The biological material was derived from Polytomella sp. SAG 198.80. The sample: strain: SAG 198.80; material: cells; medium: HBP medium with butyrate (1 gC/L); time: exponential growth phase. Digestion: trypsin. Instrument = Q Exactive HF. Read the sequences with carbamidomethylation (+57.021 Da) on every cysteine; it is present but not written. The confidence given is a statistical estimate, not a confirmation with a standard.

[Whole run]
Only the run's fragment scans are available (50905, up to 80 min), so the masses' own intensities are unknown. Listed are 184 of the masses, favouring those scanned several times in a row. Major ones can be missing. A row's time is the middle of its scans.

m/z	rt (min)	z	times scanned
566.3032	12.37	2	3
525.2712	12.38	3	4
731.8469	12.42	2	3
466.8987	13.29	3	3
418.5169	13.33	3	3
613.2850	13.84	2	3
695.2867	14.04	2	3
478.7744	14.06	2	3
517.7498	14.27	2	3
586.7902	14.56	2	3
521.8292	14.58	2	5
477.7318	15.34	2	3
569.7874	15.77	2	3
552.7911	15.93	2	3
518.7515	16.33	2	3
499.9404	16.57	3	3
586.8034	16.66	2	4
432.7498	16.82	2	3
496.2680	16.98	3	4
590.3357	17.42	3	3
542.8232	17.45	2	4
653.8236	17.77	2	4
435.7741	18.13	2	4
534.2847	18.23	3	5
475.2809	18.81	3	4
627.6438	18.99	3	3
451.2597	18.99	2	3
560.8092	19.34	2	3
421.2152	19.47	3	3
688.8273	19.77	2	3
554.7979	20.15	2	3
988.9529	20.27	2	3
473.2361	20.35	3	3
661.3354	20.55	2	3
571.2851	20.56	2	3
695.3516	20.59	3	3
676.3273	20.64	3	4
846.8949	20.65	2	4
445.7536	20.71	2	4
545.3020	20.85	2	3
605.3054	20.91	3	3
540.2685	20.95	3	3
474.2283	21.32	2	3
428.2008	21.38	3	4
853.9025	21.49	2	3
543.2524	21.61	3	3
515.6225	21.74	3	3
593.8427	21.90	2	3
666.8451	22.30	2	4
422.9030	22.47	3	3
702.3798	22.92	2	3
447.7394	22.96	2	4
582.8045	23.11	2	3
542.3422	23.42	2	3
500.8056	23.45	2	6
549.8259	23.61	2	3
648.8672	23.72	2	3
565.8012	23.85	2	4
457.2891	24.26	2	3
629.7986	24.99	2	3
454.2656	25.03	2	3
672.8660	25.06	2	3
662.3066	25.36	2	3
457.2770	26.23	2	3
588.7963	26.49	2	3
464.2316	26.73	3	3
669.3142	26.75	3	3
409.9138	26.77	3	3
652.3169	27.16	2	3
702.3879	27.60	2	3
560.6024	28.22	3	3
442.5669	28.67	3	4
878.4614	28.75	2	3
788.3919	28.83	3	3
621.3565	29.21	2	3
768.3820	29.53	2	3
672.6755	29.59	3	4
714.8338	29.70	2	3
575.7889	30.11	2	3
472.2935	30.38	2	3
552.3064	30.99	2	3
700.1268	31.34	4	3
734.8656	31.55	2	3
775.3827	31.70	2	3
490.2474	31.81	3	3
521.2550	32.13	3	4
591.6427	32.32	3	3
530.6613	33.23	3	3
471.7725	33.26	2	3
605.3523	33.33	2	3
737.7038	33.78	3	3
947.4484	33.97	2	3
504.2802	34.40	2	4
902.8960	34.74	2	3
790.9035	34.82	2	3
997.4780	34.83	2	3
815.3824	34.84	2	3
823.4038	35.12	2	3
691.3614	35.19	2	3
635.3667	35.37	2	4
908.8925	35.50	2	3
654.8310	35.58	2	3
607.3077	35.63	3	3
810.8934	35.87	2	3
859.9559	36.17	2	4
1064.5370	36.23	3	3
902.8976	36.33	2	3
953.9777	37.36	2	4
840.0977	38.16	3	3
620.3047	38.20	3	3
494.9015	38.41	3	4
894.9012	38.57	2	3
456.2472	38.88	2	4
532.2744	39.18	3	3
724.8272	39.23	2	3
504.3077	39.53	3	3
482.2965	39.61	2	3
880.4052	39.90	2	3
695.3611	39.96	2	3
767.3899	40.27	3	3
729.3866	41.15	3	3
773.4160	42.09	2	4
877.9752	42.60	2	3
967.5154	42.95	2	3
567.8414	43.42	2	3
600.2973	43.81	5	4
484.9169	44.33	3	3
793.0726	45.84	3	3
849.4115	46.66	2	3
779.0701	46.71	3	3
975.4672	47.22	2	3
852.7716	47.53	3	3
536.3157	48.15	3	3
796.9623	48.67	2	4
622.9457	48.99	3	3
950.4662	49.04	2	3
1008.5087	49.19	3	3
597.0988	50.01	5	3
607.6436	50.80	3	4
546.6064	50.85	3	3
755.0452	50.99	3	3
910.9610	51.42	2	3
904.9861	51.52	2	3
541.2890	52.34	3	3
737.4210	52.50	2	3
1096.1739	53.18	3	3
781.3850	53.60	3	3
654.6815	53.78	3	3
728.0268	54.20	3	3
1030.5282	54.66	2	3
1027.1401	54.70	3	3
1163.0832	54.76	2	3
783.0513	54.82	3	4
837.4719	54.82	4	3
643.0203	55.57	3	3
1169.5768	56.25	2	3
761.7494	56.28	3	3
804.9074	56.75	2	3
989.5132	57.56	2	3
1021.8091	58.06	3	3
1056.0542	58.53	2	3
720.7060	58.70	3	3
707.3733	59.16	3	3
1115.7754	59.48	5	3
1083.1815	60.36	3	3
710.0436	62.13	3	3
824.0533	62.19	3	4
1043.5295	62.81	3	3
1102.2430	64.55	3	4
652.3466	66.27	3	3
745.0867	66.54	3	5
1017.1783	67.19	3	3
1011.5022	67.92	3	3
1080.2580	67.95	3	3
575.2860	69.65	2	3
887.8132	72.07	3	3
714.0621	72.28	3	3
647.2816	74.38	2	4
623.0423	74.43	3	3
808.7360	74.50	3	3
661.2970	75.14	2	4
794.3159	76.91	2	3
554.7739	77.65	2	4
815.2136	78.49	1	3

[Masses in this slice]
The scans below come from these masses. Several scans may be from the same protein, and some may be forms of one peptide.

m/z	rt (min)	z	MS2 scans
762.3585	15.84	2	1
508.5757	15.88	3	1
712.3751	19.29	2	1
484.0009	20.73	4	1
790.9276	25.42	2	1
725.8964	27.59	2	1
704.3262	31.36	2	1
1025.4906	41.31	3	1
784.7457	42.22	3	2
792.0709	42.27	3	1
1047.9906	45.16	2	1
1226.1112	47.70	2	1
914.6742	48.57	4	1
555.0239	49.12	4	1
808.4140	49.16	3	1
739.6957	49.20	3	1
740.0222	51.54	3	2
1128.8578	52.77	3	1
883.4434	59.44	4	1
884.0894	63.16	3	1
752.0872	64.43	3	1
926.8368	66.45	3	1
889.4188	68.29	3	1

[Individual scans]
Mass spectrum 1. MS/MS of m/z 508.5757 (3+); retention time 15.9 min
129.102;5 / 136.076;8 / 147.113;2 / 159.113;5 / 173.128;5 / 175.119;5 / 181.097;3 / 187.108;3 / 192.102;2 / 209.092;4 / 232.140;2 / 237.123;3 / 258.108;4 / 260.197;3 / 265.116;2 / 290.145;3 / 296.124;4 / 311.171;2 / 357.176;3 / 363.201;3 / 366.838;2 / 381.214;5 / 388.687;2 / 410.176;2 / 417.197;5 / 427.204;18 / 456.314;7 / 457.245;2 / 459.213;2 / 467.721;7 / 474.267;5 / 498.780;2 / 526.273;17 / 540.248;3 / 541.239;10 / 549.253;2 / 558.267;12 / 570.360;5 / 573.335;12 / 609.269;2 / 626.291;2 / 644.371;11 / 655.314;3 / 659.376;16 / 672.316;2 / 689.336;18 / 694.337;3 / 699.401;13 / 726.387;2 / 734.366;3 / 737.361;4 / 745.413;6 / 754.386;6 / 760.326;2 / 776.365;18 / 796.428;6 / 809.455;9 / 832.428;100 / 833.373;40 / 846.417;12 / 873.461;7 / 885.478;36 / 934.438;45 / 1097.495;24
Identified fragments: 136.076 is Imm-Y; 175.119 is y1; 209.092 is b2-H2O; 290.145 is y2; 296.124 is b3-H2O; 388.687 is y6++; 410.176 is y3-NH3; 417.197 is y7++; 427.204 is y3; 467.721 is y8++; 526.273 is y4; 540.248 is y9-H2O++; 549.253 is y9++; 689.336 is y5; 776.365 is y6; 934.438 is y8
Peptide call: EPSLYTGSYVHDR - 0.99

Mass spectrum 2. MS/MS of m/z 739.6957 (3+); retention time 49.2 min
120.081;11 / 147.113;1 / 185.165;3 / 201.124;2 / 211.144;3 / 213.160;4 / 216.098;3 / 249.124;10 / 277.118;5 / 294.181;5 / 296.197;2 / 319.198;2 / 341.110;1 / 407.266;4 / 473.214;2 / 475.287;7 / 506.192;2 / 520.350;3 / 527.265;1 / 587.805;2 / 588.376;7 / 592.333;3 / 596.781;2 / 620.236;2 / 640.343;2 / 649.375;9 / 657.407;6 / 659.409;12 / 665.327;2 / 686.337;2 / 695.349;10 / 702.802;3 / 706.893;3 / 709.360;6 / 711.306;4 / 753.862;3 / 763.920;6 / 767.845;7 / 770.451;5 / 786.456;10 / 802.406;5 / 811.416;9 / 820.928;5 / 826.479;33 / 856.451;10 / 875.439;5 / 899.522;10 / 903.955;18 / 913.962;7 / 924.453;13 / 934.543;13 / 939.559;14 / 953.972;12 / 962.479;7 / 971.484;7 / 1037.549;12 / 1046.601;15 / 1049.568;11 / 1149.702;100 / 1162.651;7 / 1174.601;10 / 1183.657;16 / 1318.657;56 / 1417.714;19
Identified fragments: 120.081 is Imm-F; 147.113 is y1; 249.124 is a2; 277.118 is b2; 294.181 is y2; 407.266 is y3; 506.192 is b4; 520.350 is y4; 527.265 is HFLE internal; 592.333 is y9++; 657.407 is y5; 706.893 is y12++; 763.920 is y13++; 786.456 is y6; 820.928 is y14++; 856.451 is y15++; 899.522 is y7; 913.962 is y16++; 962.479 is y17-NH3++; 1046.601 is y8; 1183.657 is y9
Peptide call: FENDANNGTAHFLEHLLFK - 0.99

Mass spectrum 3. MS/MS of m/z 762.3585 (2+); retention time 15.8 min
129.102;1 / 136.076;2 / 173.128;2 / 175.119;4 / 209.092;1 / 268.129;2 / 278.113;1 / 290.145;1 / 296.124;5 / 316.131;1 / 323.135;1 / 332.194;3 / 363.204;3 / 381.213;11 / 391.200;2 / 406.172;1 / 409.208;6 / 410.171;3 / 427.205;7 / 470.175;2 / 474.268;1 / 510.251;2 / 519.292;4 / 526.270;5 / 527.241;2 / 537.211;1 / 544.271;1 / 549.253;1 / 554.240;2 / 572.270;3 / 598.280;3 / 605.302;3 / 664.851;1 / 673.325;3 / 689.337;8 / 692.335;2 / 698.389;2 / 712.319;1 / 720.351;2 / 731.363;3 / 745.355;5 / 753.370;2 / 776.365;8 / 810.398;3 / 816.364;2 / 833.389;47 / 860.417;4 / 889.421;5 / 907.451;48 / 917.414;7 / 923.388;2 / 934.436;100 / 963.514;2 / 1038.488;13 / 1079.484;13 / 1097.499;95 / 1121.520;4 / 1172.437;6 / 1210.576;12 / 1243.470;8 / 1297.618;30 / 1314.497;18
Same neutral mass as scan 1, at another charge and at about the same time. Recurring here: that scan's y1, y2, y3, y4, y5, y6, y8 and y9++.
Identified fragments: 136.076 is Imm-Y; 175.119 is y1; 209.092 is b2-H2O; 290.145 is y2; 296.124 is b3-H2O; 409.208 is b4-H2O; 410.171 is y3-NH3; 427.205 is y3; 526.270 is y4; 549.253 is y9++; 572.270 is b5-H2O; 673.325 is b6-H2O; 689.337 is y5; 776.365 is y6; 816.364 is y7-NH3; 833.389 is y7; 917.414 is y8-NH3; 934.436 is y8; 1097.499 is b10; 1210.576 is y10; 1297.618 is y11
Peptide call: EPSLYTGSYVHDR - 0.99

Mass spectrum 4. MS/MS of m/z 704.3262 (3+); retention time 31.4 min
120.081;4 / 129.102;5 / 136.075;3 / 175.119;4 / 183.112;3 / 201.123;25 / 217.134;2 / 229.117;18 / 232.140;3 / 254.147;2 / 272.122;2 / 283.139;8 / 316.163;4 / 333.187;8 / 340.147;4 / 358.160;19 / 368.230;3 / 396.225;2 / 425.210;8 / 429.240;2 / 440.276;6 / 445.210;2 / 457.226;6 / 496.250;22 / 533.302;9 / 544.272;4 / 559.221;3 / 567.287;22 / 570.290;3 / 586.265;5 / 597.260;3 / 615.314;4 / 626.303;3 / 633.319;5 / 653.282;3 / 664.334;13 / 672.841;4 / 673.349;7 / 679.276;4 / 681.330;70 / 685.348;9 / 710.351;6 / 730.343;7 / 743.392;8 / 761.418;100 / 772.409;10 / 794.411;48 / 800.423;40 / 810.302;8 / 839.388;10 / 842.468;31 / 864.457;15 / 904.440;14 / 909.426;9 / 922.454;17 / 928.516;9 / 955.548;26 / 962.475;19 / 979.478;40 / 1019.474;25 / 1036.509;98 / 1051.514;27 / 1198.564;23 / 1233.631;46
Identified fragments: 136.075 is Imm-Y; 175.119 is y1; 201.123 is a2; 229.117 is b2; 232.140 is y2; 316.163 is y3-NH3; 333.187 is y3; 340.147 is b3-H2O; 358.160 is b3; 457.226 is b4; 496.250 is y4; 567.287 is y5; 586.265 is b5; 681.330 is y6; 794.411 is y7; 1036.509 is y10
Peptide call: DLEVEVENM[Oxidation]GGQLNAYTGR - 0.99

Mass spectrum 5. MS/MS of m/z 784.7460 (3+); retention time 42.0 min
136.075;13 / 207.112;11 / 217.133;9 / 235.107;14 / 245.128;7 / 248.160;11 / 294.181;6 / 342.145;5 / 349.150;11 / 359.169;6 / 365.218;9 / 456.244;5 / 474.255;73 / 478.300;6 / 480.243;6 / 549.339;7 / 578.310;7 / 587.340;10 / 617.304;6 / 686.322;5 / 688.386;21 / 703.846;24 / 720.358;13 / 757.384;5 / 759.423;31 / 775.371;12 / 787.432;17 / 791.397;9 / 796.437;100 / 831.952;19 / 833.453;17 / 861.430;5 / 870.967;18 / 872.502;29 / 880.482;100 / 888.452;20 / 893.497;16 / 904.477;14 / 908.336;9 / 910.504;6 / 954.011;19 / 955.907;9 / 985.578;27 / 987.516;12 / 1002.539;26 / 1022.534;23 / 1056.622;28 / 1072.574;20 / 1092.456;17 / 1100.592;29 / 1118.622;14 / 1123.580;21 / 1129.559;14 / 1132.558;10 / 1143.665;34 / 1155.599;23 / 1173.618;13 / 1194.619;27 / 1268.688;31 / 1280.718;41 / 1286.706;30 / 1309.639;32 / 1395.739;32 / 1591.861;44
Identified fragments: 136.075 is Imm-Y; 207.112 is a2; 217.133 is PF-CO internal; 235.107 is b2; 245.128 is PF internal; 248.160 is y2; 349.150 is b3; 359.169 is NPF internal; 456.244 is y4-H2O; 474.255 is y4; 480.243 is PAPVD internal; 587.340 is y5; 617.304 is PAPVDH internal; 688.386 is y6; 759.423 is y7; 787.432 is y15-H2O++; 796.437 is y15++; 831.952 is y16++; 872.502 is y8; 880.482 is y17++; 954.011 is y18++; 985.578 is y9; 1002.539 is y19++; 1056.622 is y10; 1143.665 is y11; 1280.718 is y12; 1395.739 is y13; 1591.861 is y15
Peptide call: YANPFPAPVDHSALLATLPETK - 0.99
Another precursor seems to contribute: YPDATECAIAIAFK (2+, m/z 785.38): 294.181 is y2; 365.218 is y3; 478.300 is y4; 549.339 is y5; 1022.534 is y9; 1123.580 is y10; 1194.619 is y11; 1309.639 is y12

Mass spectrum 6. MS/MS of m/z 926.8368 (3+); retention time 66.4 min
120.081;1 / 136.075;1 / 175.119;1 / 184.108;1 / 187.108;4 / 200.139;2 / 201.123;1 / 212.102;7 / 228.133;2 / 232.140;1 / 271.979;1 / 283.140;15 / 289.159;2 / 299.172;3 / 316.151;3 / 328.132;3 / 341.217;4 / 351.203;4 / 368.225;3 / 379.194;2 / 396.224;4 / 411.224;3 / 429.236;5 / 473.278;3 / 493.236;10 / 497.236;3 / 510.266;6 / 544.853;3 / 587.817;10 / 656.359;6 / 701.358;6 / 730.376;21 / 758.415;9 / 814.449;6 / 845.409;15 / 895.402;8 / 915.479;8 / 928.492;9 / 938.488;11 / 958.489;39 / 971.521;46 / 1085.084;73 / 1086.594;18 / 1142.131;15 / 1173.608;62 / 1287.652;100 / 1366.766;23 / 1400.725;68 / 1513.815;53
Identified fragments: 175.119 is y1; 184.108 is PN-CO internal; 187.108 is a2; 200.139 is IN-CO internal; 201.123 is LS internal; 212.102 is PN internal; 228.133 is IN internal; 289.159 is y2; 341.217 is INI internal; 473.278 is y4; 497.236 is b5; 730.376 is y6; 845.409 is y7; 958.489 is y8; 971.521 is y17++; 1085.084 is y19++; 1086.594 is y9; 1173.608 is y10; 1287.652 is y11; 1400.725 is y12; 1513.815 is y13
Peptide call: DVPNAINILSDILLNSKLDEQAINR - 0.99

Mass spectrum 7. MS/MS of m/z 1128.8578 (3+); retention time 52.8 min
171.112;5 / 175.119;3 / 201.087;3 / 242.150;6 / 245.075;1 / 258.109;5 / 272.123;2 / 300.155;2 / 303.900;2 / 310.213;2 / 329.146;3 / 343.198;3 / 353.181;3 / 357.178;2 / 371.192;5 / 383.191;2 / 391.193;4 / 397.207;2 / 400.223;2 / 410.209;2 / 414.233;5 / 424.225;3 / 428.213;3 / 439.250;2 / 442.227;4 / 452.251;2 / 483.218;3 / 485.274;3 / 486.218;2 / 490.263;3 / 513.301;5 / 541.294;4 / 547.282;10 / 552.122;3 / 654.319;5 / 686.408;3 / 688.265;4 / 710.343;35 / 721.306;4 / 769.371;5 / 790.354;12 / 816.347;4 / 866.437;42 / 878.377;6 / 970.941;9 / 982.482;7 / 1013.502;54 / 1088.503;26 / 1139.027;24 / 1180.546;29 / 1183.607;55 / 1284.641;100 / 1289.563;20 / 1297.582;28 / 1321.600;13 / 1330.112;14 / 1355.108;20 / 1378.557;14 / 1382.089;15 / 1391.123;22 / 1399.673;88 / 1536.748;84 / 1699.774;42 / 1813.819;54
Identified fragments: 171.112 is b2; 175.119 is y1; 201.087 is AE internal; 242.150 is b3; 258.109 is AEG internal; 272.123 is AAE internal; 300.155 is EGL internal; 329.146 is AAEG internal; 343.198 is a4; 353.181 is b4-H2O; 357.178 is GLAD internal; 371.192 is b4; 391.193 is y3; 410.209 is b5-H2O; 428.213 is b5; 490.263 is y4; 513.301 is a6; 541.294 is b6; 547.282 is y5; 710.343 is y6; 866.437 is y8; 1013.502 is y9; 1088.503 is y19++; 1139.027 is y20++; 1183.607 is y11; 1284.641 is y12; 1399.673 is y13; 1536.748 is y14; 1813.819 is y16
Peptide call: VAAEGLADSFM[Oxidation]TFNTNYHDTGLFGVYGVTDR - 0.99

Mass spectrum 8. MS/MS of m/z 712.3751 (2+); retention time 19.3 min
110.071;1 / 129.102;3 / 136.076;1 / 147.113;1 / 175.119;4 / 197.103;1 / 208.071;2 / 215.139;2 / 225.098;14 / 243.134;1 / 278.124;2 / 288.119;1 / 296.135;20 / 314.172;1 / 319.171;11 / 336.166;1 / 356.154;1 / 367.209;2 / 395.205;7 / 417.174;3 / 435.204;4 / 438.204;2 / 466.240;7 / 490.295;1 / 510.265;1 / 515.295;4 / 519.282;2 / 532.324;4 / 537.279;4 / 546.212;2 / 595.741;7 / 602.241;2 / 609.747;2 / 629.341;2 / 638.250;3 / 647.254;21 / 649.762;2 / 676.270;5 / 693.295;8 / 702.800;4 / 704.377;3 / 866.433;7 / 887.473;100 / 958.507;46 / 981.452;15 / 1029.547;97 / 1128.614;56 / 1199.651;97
Identified fragments: 110.071 is Imm-H; 175.119 is y1; 197.103 is a2; 225.098 is b2; 278.124 is b3-H2O; 296.135 is b3; 356.154 is PSGN internal; 367.209 is a4; 395.205 is b4; 438.204 is b10-NH3++; 466.240 is b5; 515.295 is y4-NH3; 532.324 is y4; 537.279 is b6; 629.341 is y5-NH3; 887.473 is y8; 958.507 is y9; 1029.547 is y10; 1128.614 is y11; 1199.651 is y12
Peptide call: SHAVAAPSGNPFLR - 0.99

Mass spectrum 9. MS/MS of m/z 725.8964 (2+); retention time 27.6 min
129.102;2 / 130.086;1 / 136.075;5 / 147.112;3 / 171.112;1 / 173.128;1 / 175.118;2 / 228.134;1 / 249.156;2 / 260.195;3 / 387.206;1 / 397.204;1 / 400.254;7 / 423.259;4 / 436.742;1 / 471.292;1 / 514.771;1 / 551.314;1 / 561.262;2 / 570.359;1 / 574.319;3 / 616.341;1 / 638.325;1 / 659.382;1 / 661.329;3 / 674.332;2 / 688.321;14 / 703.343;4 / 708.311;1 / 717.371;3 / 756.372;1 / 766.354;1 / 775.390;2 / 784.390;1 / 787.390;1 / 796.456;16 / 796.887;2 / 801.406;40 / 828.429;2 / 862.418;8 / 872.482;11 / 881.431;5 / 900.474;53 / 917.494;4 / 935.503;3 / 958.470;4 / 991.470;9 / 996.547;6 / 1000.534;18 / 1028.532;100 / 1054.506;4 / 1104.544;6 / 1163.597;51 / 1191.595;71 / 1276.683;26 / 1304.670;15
Identified fragments: 129.102 is y1-H2O; 130.086 is y1-NH3; 136.075 is Imm-Y; 147.112 is y1; 173.128 is a2; 228.134 is VQ internal; 260.195 is y2; 423.259 is y3; 514.771 is b9++; 551.314 is y4; 688.321 is b6; 801.406 is b7; 872.482 is a8; 900.474 is b8; 1000.534 is a9; 1028.532 is b9; 1163.597 is a10; 1191.595 is b10; 1276.683 is a11; 1304.670 is b11
Peptide call: SITRDDLVQYIK - 0.99

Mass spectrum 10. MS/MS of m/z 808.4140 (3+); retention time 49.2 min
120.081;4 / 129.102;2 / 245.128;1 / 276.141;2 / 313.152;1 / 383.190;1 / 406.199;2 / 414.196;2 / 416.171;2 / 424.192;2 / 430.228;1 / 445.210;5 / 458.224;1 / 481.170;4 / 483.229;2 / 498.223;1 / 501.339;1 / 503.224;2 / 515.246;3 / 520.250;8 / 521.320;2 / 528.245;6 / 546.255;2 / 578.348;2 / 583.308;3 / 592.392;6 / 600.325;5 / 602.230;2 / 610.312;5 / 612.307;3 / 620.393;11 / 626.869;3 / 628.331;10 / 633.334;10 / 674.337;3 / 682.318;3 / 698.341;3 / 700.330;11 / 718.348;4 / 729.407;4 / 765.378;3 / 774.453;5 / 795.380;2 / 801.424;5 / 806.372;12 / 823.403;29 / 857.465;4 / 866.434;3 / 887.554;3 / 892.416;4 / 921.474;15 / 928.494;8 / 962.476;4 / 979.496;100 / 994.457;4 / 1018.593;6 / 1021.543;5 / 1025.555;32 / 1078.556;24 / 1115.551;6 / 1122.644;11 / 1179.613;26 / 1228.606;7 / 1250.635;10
Identified fragments: 120.081 is Imm-F; 245.128 is y2-NH3; 383.190 is b4-H2O; 406.199 is y4; 445.210 is PFAE internal; 458.224 is TENI internal; 498.223 is b5-NH3; 503.224 is y5-NH3; 515.246 is b5; 520.250 is y5; 546.255 is PFAET internal; 610.312 is b6-H2O; 628.331 is b6; 633.334 is y6; 806.372 is y7-NH3; 823.403 is y7; 962.476 is y9-NH3; 979.496 is y9; 1078.556 is y10; 1179.613 is y11; 1250.635 is y12
Peptide call: VATENIPFAETATVGVW[Trp->Kynurenin]INSGSR - 0.40

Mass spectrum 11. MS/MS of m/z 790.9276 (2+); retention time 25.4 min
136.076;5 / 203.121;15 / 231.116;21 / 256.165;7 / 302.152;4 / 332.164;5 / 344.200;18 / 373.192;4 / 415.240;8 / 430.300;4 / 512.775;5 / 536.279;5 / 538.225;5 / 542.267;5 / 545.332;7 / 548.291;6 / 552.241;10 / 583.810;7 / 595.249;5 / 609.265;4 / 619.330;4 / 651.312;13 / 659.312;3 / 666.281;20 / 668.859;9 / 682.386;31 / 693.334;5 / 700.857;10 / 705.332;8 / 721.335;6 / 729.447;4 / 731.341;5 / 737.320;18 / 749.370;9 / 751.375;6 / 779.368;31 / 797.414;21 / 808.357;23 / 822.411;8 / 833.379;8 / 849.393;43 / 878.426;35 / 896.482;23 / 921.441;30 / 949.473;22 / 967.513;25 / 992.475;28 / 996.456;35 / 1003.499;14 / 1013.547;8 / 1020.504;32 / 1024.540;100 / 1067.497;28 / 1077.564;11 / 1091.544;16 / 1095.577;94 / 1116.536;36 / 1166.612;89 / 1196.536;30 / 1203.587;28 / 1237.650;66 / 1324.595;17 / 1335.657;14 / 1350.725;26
Identified fragments: 203.121 is a2; 231.116 is b2; 256.165 is LAA internal; 344.200 is b3; 415.240 is b4; 430.300 is y4; 512.775 is y10++; 545.332 is y5; 548.291 is y11++; 583.810 is y12++; 619.330 is y13++; 682.386 is y6; 797.414 is y7; 896.482 is y8; 967.513 is y9; 1024.540 is y10; 1077.564 is y11-H2O; 1095.577 is y11; 1166.612 is y12; 1237.650 is y13; 1335.657 is b14; 1350.725 is y14
Peptide call: MVLAAAGAVDHDALVK - 0.99

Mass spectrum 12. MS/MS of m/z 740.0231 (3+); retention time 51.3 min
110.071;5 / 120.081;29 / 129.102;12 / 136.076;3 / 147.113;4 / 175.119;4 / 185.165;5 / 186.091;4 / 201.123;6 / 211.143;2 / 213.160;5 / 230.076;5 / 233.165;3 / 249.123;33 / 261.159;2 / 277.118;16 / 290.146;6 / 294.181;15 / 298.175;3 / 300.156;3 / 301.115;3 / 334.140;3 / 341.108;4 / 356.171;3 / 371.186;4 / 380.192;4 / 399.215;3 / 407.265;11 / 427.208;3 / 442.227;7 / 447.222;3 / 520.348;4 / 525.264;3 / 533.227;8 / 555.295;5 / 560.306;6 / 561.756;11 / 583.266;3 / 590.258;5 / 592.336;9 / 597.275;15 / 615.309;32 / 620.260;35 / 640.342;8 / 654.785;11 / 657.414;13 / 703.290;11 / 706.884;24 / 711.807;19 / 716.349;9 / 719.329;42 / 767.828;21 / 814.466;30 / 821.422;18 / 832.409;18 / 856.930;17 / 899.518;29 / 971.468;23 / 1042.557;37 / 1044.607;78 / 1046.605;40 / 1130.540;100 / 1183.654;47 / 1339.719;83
Relative to scan 2, the neutral mass is about 0.98 Da heavier. Recurring here: scan 2's y3, y4, y5, y7, y8, y9, y9++ and y12++. Moved by the same mass, divided by the ion's charge: that scan's y14++ to 821.422, y15++ to 856.930.
Identified fragments: 110.071 is Imm-H; 120.081 is Imm-F; 129.102 is y1-H2O; 147.113 is y1; 249.123 is a2; 277.118 is b2; 294.181 is y2; 301.115 is NDA internal; 356.171 is AHF internal; 380.192 is LEH internal; 407.265 is y3; 520.348 is y4; 592.336 is y9++; 657.414 is y5; 706.884 is y12++; 821.422 is y14++; 856.930 is y15++; 899.518 is y7; 971.468 is y17++; 1046.605 is y8; 1183.654 is y9
Peptide call: FENDANN[Deamidated]GTAHFLEHLLFK - 0.85; or FENDAN[Deamidated]NGTAHFLEHLLFK - 0.10
Too few site-determining ions to place the modification firmly.

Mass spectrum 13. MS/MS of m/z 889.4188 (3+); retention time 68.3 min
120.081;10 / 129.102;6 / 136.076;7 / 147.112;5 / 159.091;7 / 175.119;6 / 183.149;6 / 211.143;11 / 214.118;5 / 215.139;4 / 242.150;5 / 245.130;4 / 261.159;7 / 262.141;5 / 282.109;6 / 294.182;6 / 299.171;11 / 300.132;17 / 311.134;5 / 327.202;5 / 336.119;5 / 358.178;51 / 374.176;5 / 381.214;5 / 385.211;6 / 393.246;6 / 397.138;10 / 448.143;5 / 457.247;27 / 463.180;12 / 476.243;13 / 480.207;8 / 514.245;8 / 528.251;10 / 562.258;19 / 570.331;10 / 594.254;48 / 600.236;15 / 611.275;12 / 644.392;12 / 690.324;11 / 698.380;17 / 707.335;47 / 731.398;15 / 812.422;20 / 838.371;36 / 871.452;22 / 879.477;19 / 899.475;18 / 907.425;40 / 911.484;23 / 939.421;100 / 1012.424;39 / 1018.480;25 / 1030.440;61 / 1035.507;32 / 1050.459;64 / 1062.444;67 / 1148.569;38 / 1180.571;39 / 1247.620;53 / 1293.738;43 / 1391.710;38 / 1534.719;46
Identified fragments: 129.102 is y1-H2O; 147.112 is y1; 159.091 is Imm-W; 262.141 is y2; 358.178 is PLM[Oxidation] internal; 448.143 is GGW[Dioxidation]D internal; 457.247 is PLM[Oxidation]V internal; 463.180 is y3-NH3; 480.207 is y3; 570.331 is PLM[Oxidation]VL internal; 594.254 is y5; 600.236 is b6-H2O; 707.335 is y6; 838.371 is y7; 939.421 is y8; 1012.424 is b10-H2O; 1030.440 is b10; 1050.459 is y9-NH3; 1180.571 is y10
Peptide call: GASWTDPDSIPLM[Oxidation]VLQTMLGGW[Dioxidation]DK - 0.40

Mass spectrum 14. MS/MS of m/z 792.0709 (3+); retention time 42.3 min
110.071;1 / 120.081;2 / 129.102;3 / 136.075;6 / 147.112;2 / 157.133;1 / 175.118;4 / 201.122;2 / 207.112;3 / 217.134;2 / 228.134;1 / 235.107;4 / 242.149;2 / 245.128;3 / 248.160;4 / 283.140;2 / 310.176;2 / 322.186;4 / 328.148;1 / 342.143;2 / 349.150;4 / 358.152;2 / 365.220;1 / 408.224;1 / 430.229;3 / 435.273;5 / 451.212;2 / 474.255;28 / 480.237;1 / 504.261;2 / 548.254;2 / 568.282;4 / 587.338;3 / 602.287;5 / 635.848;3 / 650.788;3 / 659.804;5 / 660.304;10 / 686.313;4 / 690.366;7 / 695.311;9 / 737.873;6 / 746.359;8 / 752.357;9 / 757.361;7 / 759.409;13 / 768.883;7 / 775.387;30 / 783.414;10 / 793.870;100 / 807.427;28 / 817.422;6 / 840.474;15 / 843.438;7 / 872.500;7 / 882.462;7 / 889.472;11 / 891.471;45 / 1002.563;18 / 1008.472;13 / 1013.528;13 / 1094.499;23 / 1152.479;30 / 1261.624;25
Relative to scan 5, this peptide measures about 21.97 Da heavier. The peaks in common include scan 5's b2, b3, y2, y4, y5 and y8. Moved by the same mass, divided by the ion's charge: scan 5's y15++ to 807.427, y17++ to 891.471, y19++ to 1013.528.
Identified fragments: 110.071 is Imm-H; 120.081 is Imm-F; 129.102 is y1-H2O; 136.075 is Imm-Y; 147.112 is y1; 207.112 is a2; 235.107 is b2; 248.160 is y2; 283.140 is ANP internal; 328.148 is PET internal; 349.150 is b3; 365.220 is PAPV internal; 474.255 is y4; 587.338 is y5; 650.788 is b12-H2O++; 686.313 is b13-H2O++; 695.311 is b13++; 807.427 is y15++; 872.500 is y8; 882.462 is y17-H2O++; 891.471 is y17++; 1013.528 is y19++
Peptide call: YANPFPAPVDHSALLATLPETK plus a sodium ion in place of a proton (+21.982 Da), site not determined - 0.90

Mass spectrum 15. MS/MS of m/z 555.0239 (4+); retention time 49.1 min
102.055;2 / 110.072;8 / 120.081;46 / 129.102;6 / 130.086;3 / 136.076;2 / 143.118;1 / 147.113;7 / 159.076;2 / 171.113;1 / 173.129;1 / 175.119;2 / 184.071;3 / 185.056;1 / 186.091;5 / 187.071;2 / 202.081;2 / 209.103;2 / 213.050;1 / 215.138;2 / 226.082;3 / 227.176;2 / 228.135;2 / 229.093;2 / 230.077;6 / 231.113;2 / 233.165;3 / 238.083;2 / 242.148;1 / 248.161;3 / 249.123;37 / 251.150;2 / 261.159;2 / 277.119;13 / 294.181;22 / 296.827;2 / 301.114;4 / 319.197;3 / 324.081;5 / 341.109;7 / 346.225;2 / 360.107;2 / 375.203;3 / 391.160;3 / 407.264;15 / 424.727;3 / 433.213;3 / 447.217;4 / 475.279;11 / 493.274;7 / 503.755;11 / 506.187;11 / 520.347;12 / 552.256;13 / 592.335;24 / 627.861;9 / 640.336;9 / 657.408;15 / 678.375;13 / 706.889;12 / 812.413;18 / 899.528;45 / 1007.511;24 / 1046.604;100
Same neutral mass as scan 2, at another charge and at about the same time. The peaks in common include that scan's y2, y3, y4, y5, y7, y8, y9++ and y12++.
Identified fragments: 102.055 is Imm-E; 110.072 is Imm-H; 120.081 is Imm-F; 129.102 is y1-H2O; 130.086 is y1-NH3; 147.113 is y1; 159.076 is GT internal; 187.071 is DA internal; 202.081 is ND-CO internal; 209.103 is AH internal; 227.176 is LL internal; 229.093 is NN internal; 230.077 is ND internal; 233.165 is FL-CO internal; 249.123 is a2; 251.150 is HL internal; 261.159 is FL internal; 277.119 is b2; 294.181 is y2; 301.114 is NDA internal; 391.160 is b3; 407.264 is y3; 493.274 is LEHL internal; 506.187 is b4; 520.347 is y4; 592.335 is y9++; 657.408 is y5; 678.375 is y11++; 706.889 is y12++; 812.413 is y14-NH3++; 899.528 is y7; 1046.604 is y8
Peptide call: FENDANNGTAHFLEHLLFK - 0.99

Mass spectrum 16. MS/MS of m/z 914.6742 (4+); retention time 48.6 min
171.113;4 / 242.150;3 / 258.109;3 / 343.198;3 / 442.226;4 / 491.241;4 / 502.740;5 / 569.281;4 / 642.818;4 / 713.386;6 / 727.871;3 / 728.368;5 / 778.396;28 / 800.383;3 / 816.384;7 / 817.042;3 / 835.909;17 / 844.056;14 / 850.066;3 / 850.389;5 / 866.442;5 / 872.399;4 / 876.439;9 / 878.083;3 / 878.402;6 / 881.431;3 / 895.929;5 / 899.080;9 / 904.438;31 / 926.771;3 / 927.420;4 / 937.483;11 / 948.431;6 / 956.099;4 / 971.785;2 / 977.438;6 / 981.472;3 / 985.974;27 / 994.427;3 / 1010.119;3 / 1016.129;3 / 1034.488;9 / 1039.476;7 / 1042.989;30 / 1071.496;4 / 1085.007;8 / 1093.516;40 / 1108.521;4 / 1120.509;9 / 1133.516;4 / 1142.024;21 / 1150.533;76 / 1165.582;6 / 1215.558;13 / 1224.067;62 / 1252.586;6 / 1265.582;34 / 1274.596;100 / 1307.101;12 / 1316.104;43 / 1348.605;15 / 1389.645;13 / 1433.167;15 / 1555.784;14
Against scan 7, the neutral mass is about 271.12 Da heavier. The peaks in common include scan 7's b2 and b3. Shifted by that mass, divided by the ion's charge: that scan's y6 to 981.472 (y8 here), y12 to 1555.784 (y14 here), y19++ to 1224.067 (y21++ here), y20++ to 1274.596 (y22++ here).
Identified fragments: 171.113 is b2; 242.150 is b3; 258.109 is AEG internal; 491.241 is y8++; 569.281 is y10++; 642.818 is y11++; 727.871 is y13++; 778.396 is y14++; 816.384 is y21+++; 835.909 is y15++; 850.066 is y22+++; 895.929 is y16-NH3++; 899.080 is y23+++; 904.438 is y16++; 981.472 is y8; 985.974 is y17++; 1042.989 is y18++; 1085.007 is y19-NH3++; 1093.516 is y19++; 1142.024 is y20-NH3++; 1150.533 is y20++; 1215.558 is y21-NH3++; 1224.067 is y21++; 1265.582 is y22-H2O++; 1274.596 is y22++; 1555.784 is y14
Peptide call: VAAEGLADSFM[Oxidation]TFNTNYHDTGLFGVYGVTDRDR - 0.99

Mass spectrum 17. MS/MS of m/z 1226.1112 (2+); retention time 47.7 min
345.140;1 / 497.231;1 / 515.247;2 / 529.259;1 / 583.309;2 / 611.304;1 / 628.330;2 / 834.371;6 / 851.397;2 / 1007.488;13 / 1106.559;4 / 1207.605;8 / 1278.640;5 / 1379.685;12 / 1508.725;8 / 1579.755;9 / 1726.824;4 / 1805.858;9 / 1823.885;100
Identified fragments: 345.140 is TEN internal; 497.231 is b5-H2O; 515.247 is b5; 611.304 is b6-NH3; 628.330 is b6; 834.371 is y7-NH3; 851.397 is y7; 1007.488 is y9; 1106.559 is y10; 1207.605 is y11; 1278.640 is y12; 1379.685 is y13; 1508.725 is y14; 1579.755 is y15; 1726.824 is y16; 1805.858 is y17-H2O; 1823.885 is y17
Peptide call: VATENIPFAETATVGVW[Dioxidation]INSGSR - 0.80

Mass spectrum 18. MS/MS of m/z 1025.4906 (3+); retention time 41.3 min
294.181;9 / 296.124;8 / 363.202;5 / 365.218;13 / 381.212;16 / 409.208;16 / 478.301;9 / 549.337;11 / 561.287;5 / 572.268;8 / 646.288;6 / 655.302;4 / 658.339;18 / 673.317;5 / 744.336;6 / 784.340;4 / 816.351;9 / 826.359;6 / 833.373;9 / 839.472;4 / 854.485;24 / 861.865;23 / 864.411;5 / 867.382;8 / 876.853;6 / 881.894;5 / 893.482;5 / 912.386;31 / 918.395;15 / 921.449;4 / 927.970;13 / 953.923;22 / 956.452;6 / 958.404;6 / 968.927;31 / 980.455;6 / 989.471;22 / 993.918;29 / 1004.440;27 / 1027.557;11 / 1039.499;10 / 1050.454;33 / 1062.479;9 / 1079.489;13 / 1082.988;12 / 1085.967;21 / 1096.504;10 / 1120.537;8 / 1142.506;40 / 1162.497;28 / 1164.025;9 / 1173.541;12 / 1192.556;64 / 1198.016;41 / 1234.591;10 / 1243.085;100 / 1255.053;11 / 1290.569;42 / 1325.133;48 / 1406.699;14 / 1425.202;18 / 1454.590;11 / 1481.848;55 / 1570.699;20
Identified fragments: 294.181 is y2; 296.124 is b3-H2O; 365.218 is y3; 409.208 is b4-H2O; 478.301 is y4; 549.337 is y5; 572.268 is b5-H2O; 673.317 is b6-H2O; 744.336 is b13-H2O++; 826.359 is b14-NH3++; 893.482 is y8; 989.471 is y17++; 1079.489 is b10-H2O; 1082.988 is b19-NH3++; 1120.537 is y19++; 1162.497 is b20-H2O++; 1192.556 is y21++; 1198.016 is b21-H2O++; 1234.591 is b11; 1243.085 is y22++; 1255.053 is b22-NH3++; 1290.569 is b23-NH3++; 1406.699 is y13
Peptide call: EPSLYTGSYVHDRYPDATECAIAIAFK - 0.90

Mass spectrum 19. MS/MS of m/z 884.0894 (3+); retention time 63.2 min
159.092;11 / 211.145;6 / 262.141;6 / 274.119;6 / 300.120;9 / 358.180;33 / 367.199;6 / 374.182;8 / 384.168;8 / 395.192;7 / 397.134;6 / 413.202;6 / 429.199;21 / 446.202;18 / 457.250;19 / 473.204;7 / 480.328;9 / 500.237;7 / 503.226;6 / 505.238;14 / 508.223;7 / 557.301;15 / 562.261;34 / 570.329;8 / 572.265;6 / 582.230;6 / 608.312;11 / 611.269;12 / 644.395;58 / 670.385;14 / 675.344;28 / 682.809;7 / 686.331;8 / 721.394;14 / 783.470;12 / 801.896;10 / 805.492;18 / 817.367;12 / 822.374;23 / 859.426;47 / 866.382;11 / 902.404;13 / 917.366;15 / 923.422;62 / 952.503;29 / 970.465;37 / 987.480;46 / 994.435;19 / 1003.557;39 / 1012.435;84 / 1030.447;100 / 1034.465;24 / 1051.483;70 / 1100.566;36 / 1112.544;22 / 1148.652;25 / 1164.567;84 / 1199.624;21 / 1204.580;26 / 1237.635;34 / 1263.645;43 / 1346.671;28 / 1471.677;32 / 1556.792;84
Identified fragments: 159.092 is Imm-W; 211.145 is IP internal; 262.141 is y2; 274.119 is SW internal; 300.120 is PDS internal; 358.180 is PLM[Oxidation] internal; 384.168 is b4-H2O; 413.202 is PDSI internal; 446.202 is ASWT internal; 457.250 is PLM[Oxidation]V internal; 503.226 is b5; 505.238 is y4; 562.261 is y5; 570.329 is PLM[Oxidation]VL internal; 675.344 is y6; 801.896 is y14-H2O++; 822.374 is y7; 859.426 is y8-CH4SO; 917.366 is b9; 923.422 is y8; 1012.435 is b10-H2O; 1030.447 is b10; 1034.465 is y9-NH3; 1051.483 is y9; 1100.566 is y10-CH4SO; 1164.567 is y10; 1263.645 is y11; 1346.671 is y12-CH4SO
Peptide call: GASWTDPDSIPLM[Oxidation]VLQTM[Oxidation]LGGWDK - 0.99

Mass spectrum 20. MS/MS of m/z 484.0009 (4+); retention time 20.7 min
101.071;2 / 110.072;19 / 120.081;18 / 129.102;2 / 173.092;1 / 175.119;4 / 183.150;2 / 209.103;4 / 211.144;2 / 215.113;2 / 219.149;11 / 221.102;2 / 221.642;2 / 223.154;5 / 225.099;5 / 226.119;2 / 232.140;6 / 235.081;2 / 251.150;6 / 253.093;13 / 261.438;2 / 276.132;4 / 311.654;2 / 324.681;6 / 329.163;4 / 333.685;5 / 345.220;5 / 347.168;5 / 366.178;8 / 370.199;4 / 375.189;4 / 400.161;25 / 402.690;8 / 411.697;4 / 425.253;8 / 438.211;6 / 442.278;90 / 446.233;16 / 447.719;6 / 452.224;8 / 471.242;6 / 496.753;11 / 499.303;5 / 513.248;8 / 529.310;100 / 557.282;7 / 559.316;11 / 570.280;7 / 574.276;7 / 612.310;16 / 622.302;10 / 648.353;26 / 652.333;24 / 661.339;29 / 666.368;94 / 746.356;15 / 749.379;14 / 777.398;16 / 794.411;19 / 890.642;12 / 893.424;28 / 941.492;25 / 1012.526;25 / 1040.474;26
Identified fragments: 101.071 is Imm-Q; 110.072 is Imm-H; 120.081 is Imm-F; 173.092 is AT internal; 175.119 is y1; 183.150 is PL-CO internal; 209.103 is HA internal; 211.144 is PL internal; 215.113 is y2-NH3; 219.149 is a2; 221.642 is y4++; 223.154 is HL-CO internal; 225.099 is HS internal; 232.140 is y2; 251.150 is HL internal; 253.093 is DH internal; 276.132 is FQ internal; 324.681 is y6-H2O++; 333.685 is y6++; 345.220 is y3; 347.168 is AFQ internal; 366.178 is b6-H2O++; 375.189 is b6++; 400.161 is FDH internal; 425.253 is y4-NH3; 442.278 is y4; 452.224 is b8-H2O++; 496.753 is b9++; 513.248 is FDHL internal; 529.310 is y5; 570.280 is b10++; 612.310 is b5; 648.353 is y6-H2O; 652.333 is y12-H2O++; 661.339 is y12++; 666.368 is y6; 746.356 is b13++; 749.379 is b6; 777.398 is y7-NH3; 794.411 is y7; 941.492 is y8; 1012.526 is y9
Peptide call: VFDHLHATAFQHSPLGR - 0.99

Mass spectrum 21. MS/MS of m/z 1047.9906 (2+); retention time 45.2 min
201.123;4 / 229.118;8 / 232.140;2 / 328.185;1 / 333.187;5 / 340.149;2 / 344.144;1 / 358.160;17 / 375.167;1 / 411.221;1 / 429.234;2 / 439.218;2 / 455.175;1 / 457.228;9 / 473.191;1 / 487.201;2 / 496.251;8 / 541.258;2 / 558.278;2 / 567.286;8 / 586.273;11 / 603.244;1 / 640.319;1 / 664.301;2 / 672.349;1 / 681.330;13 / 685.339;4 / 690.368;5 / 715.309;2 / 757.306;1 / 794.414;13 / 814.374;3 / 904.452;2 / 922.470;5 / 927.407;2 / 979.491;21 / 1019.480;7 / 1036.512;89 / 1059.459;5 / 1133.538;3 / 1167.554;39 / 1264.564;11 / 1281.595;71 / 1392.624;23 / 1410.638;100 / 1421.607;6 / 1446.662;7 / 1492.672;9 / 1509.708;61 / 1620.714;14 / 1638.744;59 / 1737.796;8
Compared with scan 4, the neutral mass is about 15.99 Da lighter. Recurring here: scan 4's b5, y2, y3, y4, y5, y6, y7 and y10.
Identified fragments: 201.123 is a2; 229.118 is b2; 232.140 is y2; 328.185 is VEV internal; 333.187 is y3; 340.149 is b3-H2O; 358.160 is b3; 429.234 is a4; 439.218 is b4-H2O; 457.228 is b4; 496.251 is y4; 558.278 is a5; 567.286 is y5; 586.273 is b5; 664.301 is y6-NH3; 681.330 is y6; 685.339 is b6; 794.414 is y7; 814.374 is b7; 922.470 is y8; 979.491 is y9; 1019.480 is y10-NH3; 1036.512 is y10; 1059.459 is b9; 1167.554 is y11; 1264.564 is y12-NH3; 1281.595 is y12; 1392.624 is y13-H2O; 1410.638 is y13; 1492.672 is y14-NH3; 1509.708 is y14; 1638.744 is y15
Peptide call: DLEVEVENMGGQLNAYTGR - 0.99

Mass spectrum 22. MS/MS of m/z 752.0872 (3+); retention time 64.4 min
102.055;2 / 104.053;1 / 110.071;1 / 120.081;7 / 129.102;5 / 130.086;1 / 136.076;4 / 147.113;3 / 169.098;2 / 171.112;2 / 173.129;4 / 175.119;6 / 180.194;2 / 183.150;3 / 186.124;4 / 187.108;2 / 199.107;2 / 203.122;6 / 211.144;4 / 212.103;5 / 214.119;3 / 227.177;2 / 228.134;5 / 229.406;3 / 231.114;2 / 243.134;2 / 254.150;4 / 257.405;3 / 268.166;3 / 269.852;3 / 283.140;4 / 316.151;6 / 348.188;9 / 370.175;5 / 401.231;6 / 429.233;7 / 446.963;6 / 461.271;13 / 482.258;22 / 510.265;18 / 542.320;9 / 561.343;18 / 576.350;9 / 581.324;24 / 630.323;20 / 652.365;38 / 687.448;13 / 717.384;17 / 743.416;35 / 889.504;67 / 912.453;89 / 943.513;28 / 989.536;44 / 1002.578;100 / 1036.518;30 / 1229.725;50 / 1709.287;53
Identified fragments: 104.053 is Imm-M; 129.102 is y1-H2O; 130.086 is y1-NH3; 147.113 is y1; 186.124 is GK internal; 203.122 is a2; 212.103 is PN internal; 227.177 is IL internal; 228.134 is IN internal; 231.114 is b2; 283.140 is PNA internal; 316.151 is LSD internal; 348.188 is y3; 429.233 is ILSD internal; 461.271 is y4; 510.265 is PNAIN internal; 630.323 is b6; 687.448 is y6; 889.504 is y8; 912.453 is b9; 1002.578 is y9; 1229.725 is y11
Peptide call: VMGKDVPNAINILSDILLNSK - 0.99

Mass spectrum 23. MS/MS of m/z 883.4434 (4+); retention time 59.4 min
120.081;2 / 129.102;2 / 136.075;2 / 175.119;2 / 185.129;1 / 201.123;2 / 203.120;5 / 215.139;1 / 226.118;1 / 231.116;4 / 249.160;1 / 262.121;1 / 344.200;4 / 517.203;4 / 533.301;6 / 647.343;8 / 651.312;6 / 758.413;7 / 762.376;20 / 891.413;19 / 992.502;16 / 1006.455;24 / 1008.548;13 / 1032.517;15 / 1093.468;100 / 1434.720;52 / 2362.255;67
Identified fragments: 120.081 is Imm-F; 175.119 is y1; 185.129 is LA internal; 201.123 is TV internal; 203.120 is a2; 231.116 is b2; 344.200 is b3; 533.301 is y5; 647.343 is y6; 762.376 is y7; 891.413 is y8; 1006.455 is y9; 1008.548 is b21-H2O++; 1093.468 is y10; 1434.720 is b15
Peptide call: MVLAAAGAVDHDALVKLAESAFGTVSDEDNSTAVR - 0.90

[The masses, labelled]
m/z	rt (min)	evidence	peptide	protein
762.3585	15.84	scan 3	EPSLYTGSYVHDR	mitochondrial processing peptidase (A0A7S0V6E6)
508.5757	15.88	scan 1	EPSLYTGSYVHDR	mitochondrial processing peptidase (A0A7S0V6E6)
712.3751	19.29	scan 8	SHAVAAPSGNPFLR	mitochondrial processing peptidase (A0A7S0V6E6)
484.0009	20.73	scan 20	VFDHLHATAFQHSPLGR	mitochondrial processing peptidase (A0A7S0V6E6)
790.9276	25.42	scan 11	MVLAAAGAVDHDALVK	mitochondrial processing peptidase (A0A7S0V6E6)
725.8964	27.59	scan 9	SITRDDLVQYIK	mitochondrial processing peptidase (A0A7S0V6E6)
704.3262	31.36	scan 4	DLEVEVENM[Oxidation]GGQLNAYTGR	mitochondrial processing peptidase (A0A7S0V6E6)
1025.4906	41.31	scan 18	EPSLYTGSYVHDRYPDATECAIAIAFK	mitochondrial processing peptidase (A0A7S0V6E6)
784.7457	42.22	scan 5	YANPFPAPVDHSALLATLPETK	mitochondrial processing peptidase (A0A7S0V6E6)
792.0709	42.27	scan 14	YANPFPAPVDHSALLATLPETK with a sodium ion in place of a proton (+21.982 Da); the site is not settled	mitochondrial processing peptidase (A0A7S0V6E6)
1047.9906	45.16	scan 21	DLEVEVENMGGQLNAYTGR	mitochondrial processing peptidase (A0A7S0V6E6)
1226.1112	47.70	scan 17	VATENIPFAETATVGVW[Dioxidation]INSGSR (uncertain)	mitochondrial processing peptidase (A0A7S0V6E6), if the peptide is right
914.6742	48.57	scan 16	VAAEGLADSFM[Oxidation]TFNTNYHDTGLFGVYGVTDRDR	mitochondrial processing peptidase (A0A7S0V6E6)
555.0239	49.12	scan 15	FENDANNGTAHFLEHLLFK	mitochondrial processing peptidase (A0A7S0V6E6)
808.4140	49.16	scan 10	VATENIPFAETATVGVW[Trp->Kynurenin]INSGSR (only a guess)	mitochondrial processing peptidase (A0A7S0V6E6), if the peptide is right
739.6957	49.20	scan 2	FENDANNGTAHFLEHLLFK	mitochondrial processing peptidase (A0A7S0V6E6)
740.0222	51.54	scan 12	FENDANN[Deamidated]GTAHFLEHLLFK (site uncertain)	mitochondrial processing peptidase (A0A7S0V6E6)
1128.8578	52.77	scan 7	VAAEGLADSFM[Oxidation]TFNTNYHDTGLFGVYGVTDR	mitochondrial processing peptidase (A0A7S0V6E6)
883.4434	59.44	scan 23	MVLAAAGAVDHDALVKLAESAFGTVSDEDNSTAVR	mitochondrial processing peptidase (A0A7S0V6E6)
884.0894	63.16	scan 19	GASWTDPDSIPLM[Oxidation]VLQTM[Oxidation]LGGWDK	mitochondrial processing peptidase (A0A7S0V6E6)
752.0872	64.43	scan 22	VMGKDVPNAINILSDILLNSK	mitochondrial processing peptidase (A0A7S0V6E6)
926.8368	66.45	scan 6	DVPNAINILSDILLNSKLDEQAINR	mitochondrial processing peptidase (A0A7S0V6E6)
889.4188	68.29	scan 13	GASWTDPDSIPLM[Oxidation]VLQTMLGGW[Dioxidation]DK (only a guess)	mitochondrial processing peptidase (A0A7S0V6E6), if the peptide is right

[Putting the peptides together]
- Scans 1, 2, 3, 4, 5, 6, 7, 8, 9, 11, 12, 14, 15, 16, 18, 19, 20, 21, 22 and 23: 15 peptides of mitochondrial processing peptidase (PPAR00522_LOCUS13793, A0A7S0V6E6, Polytomella parva). These scans cover residues 24-59, 92-110, 119-137, 146-174, 194-210, 221-232, 240-274, 280-330 and 346-378 of its 494 residues. Scans 10, 13 and 17 may belong here too.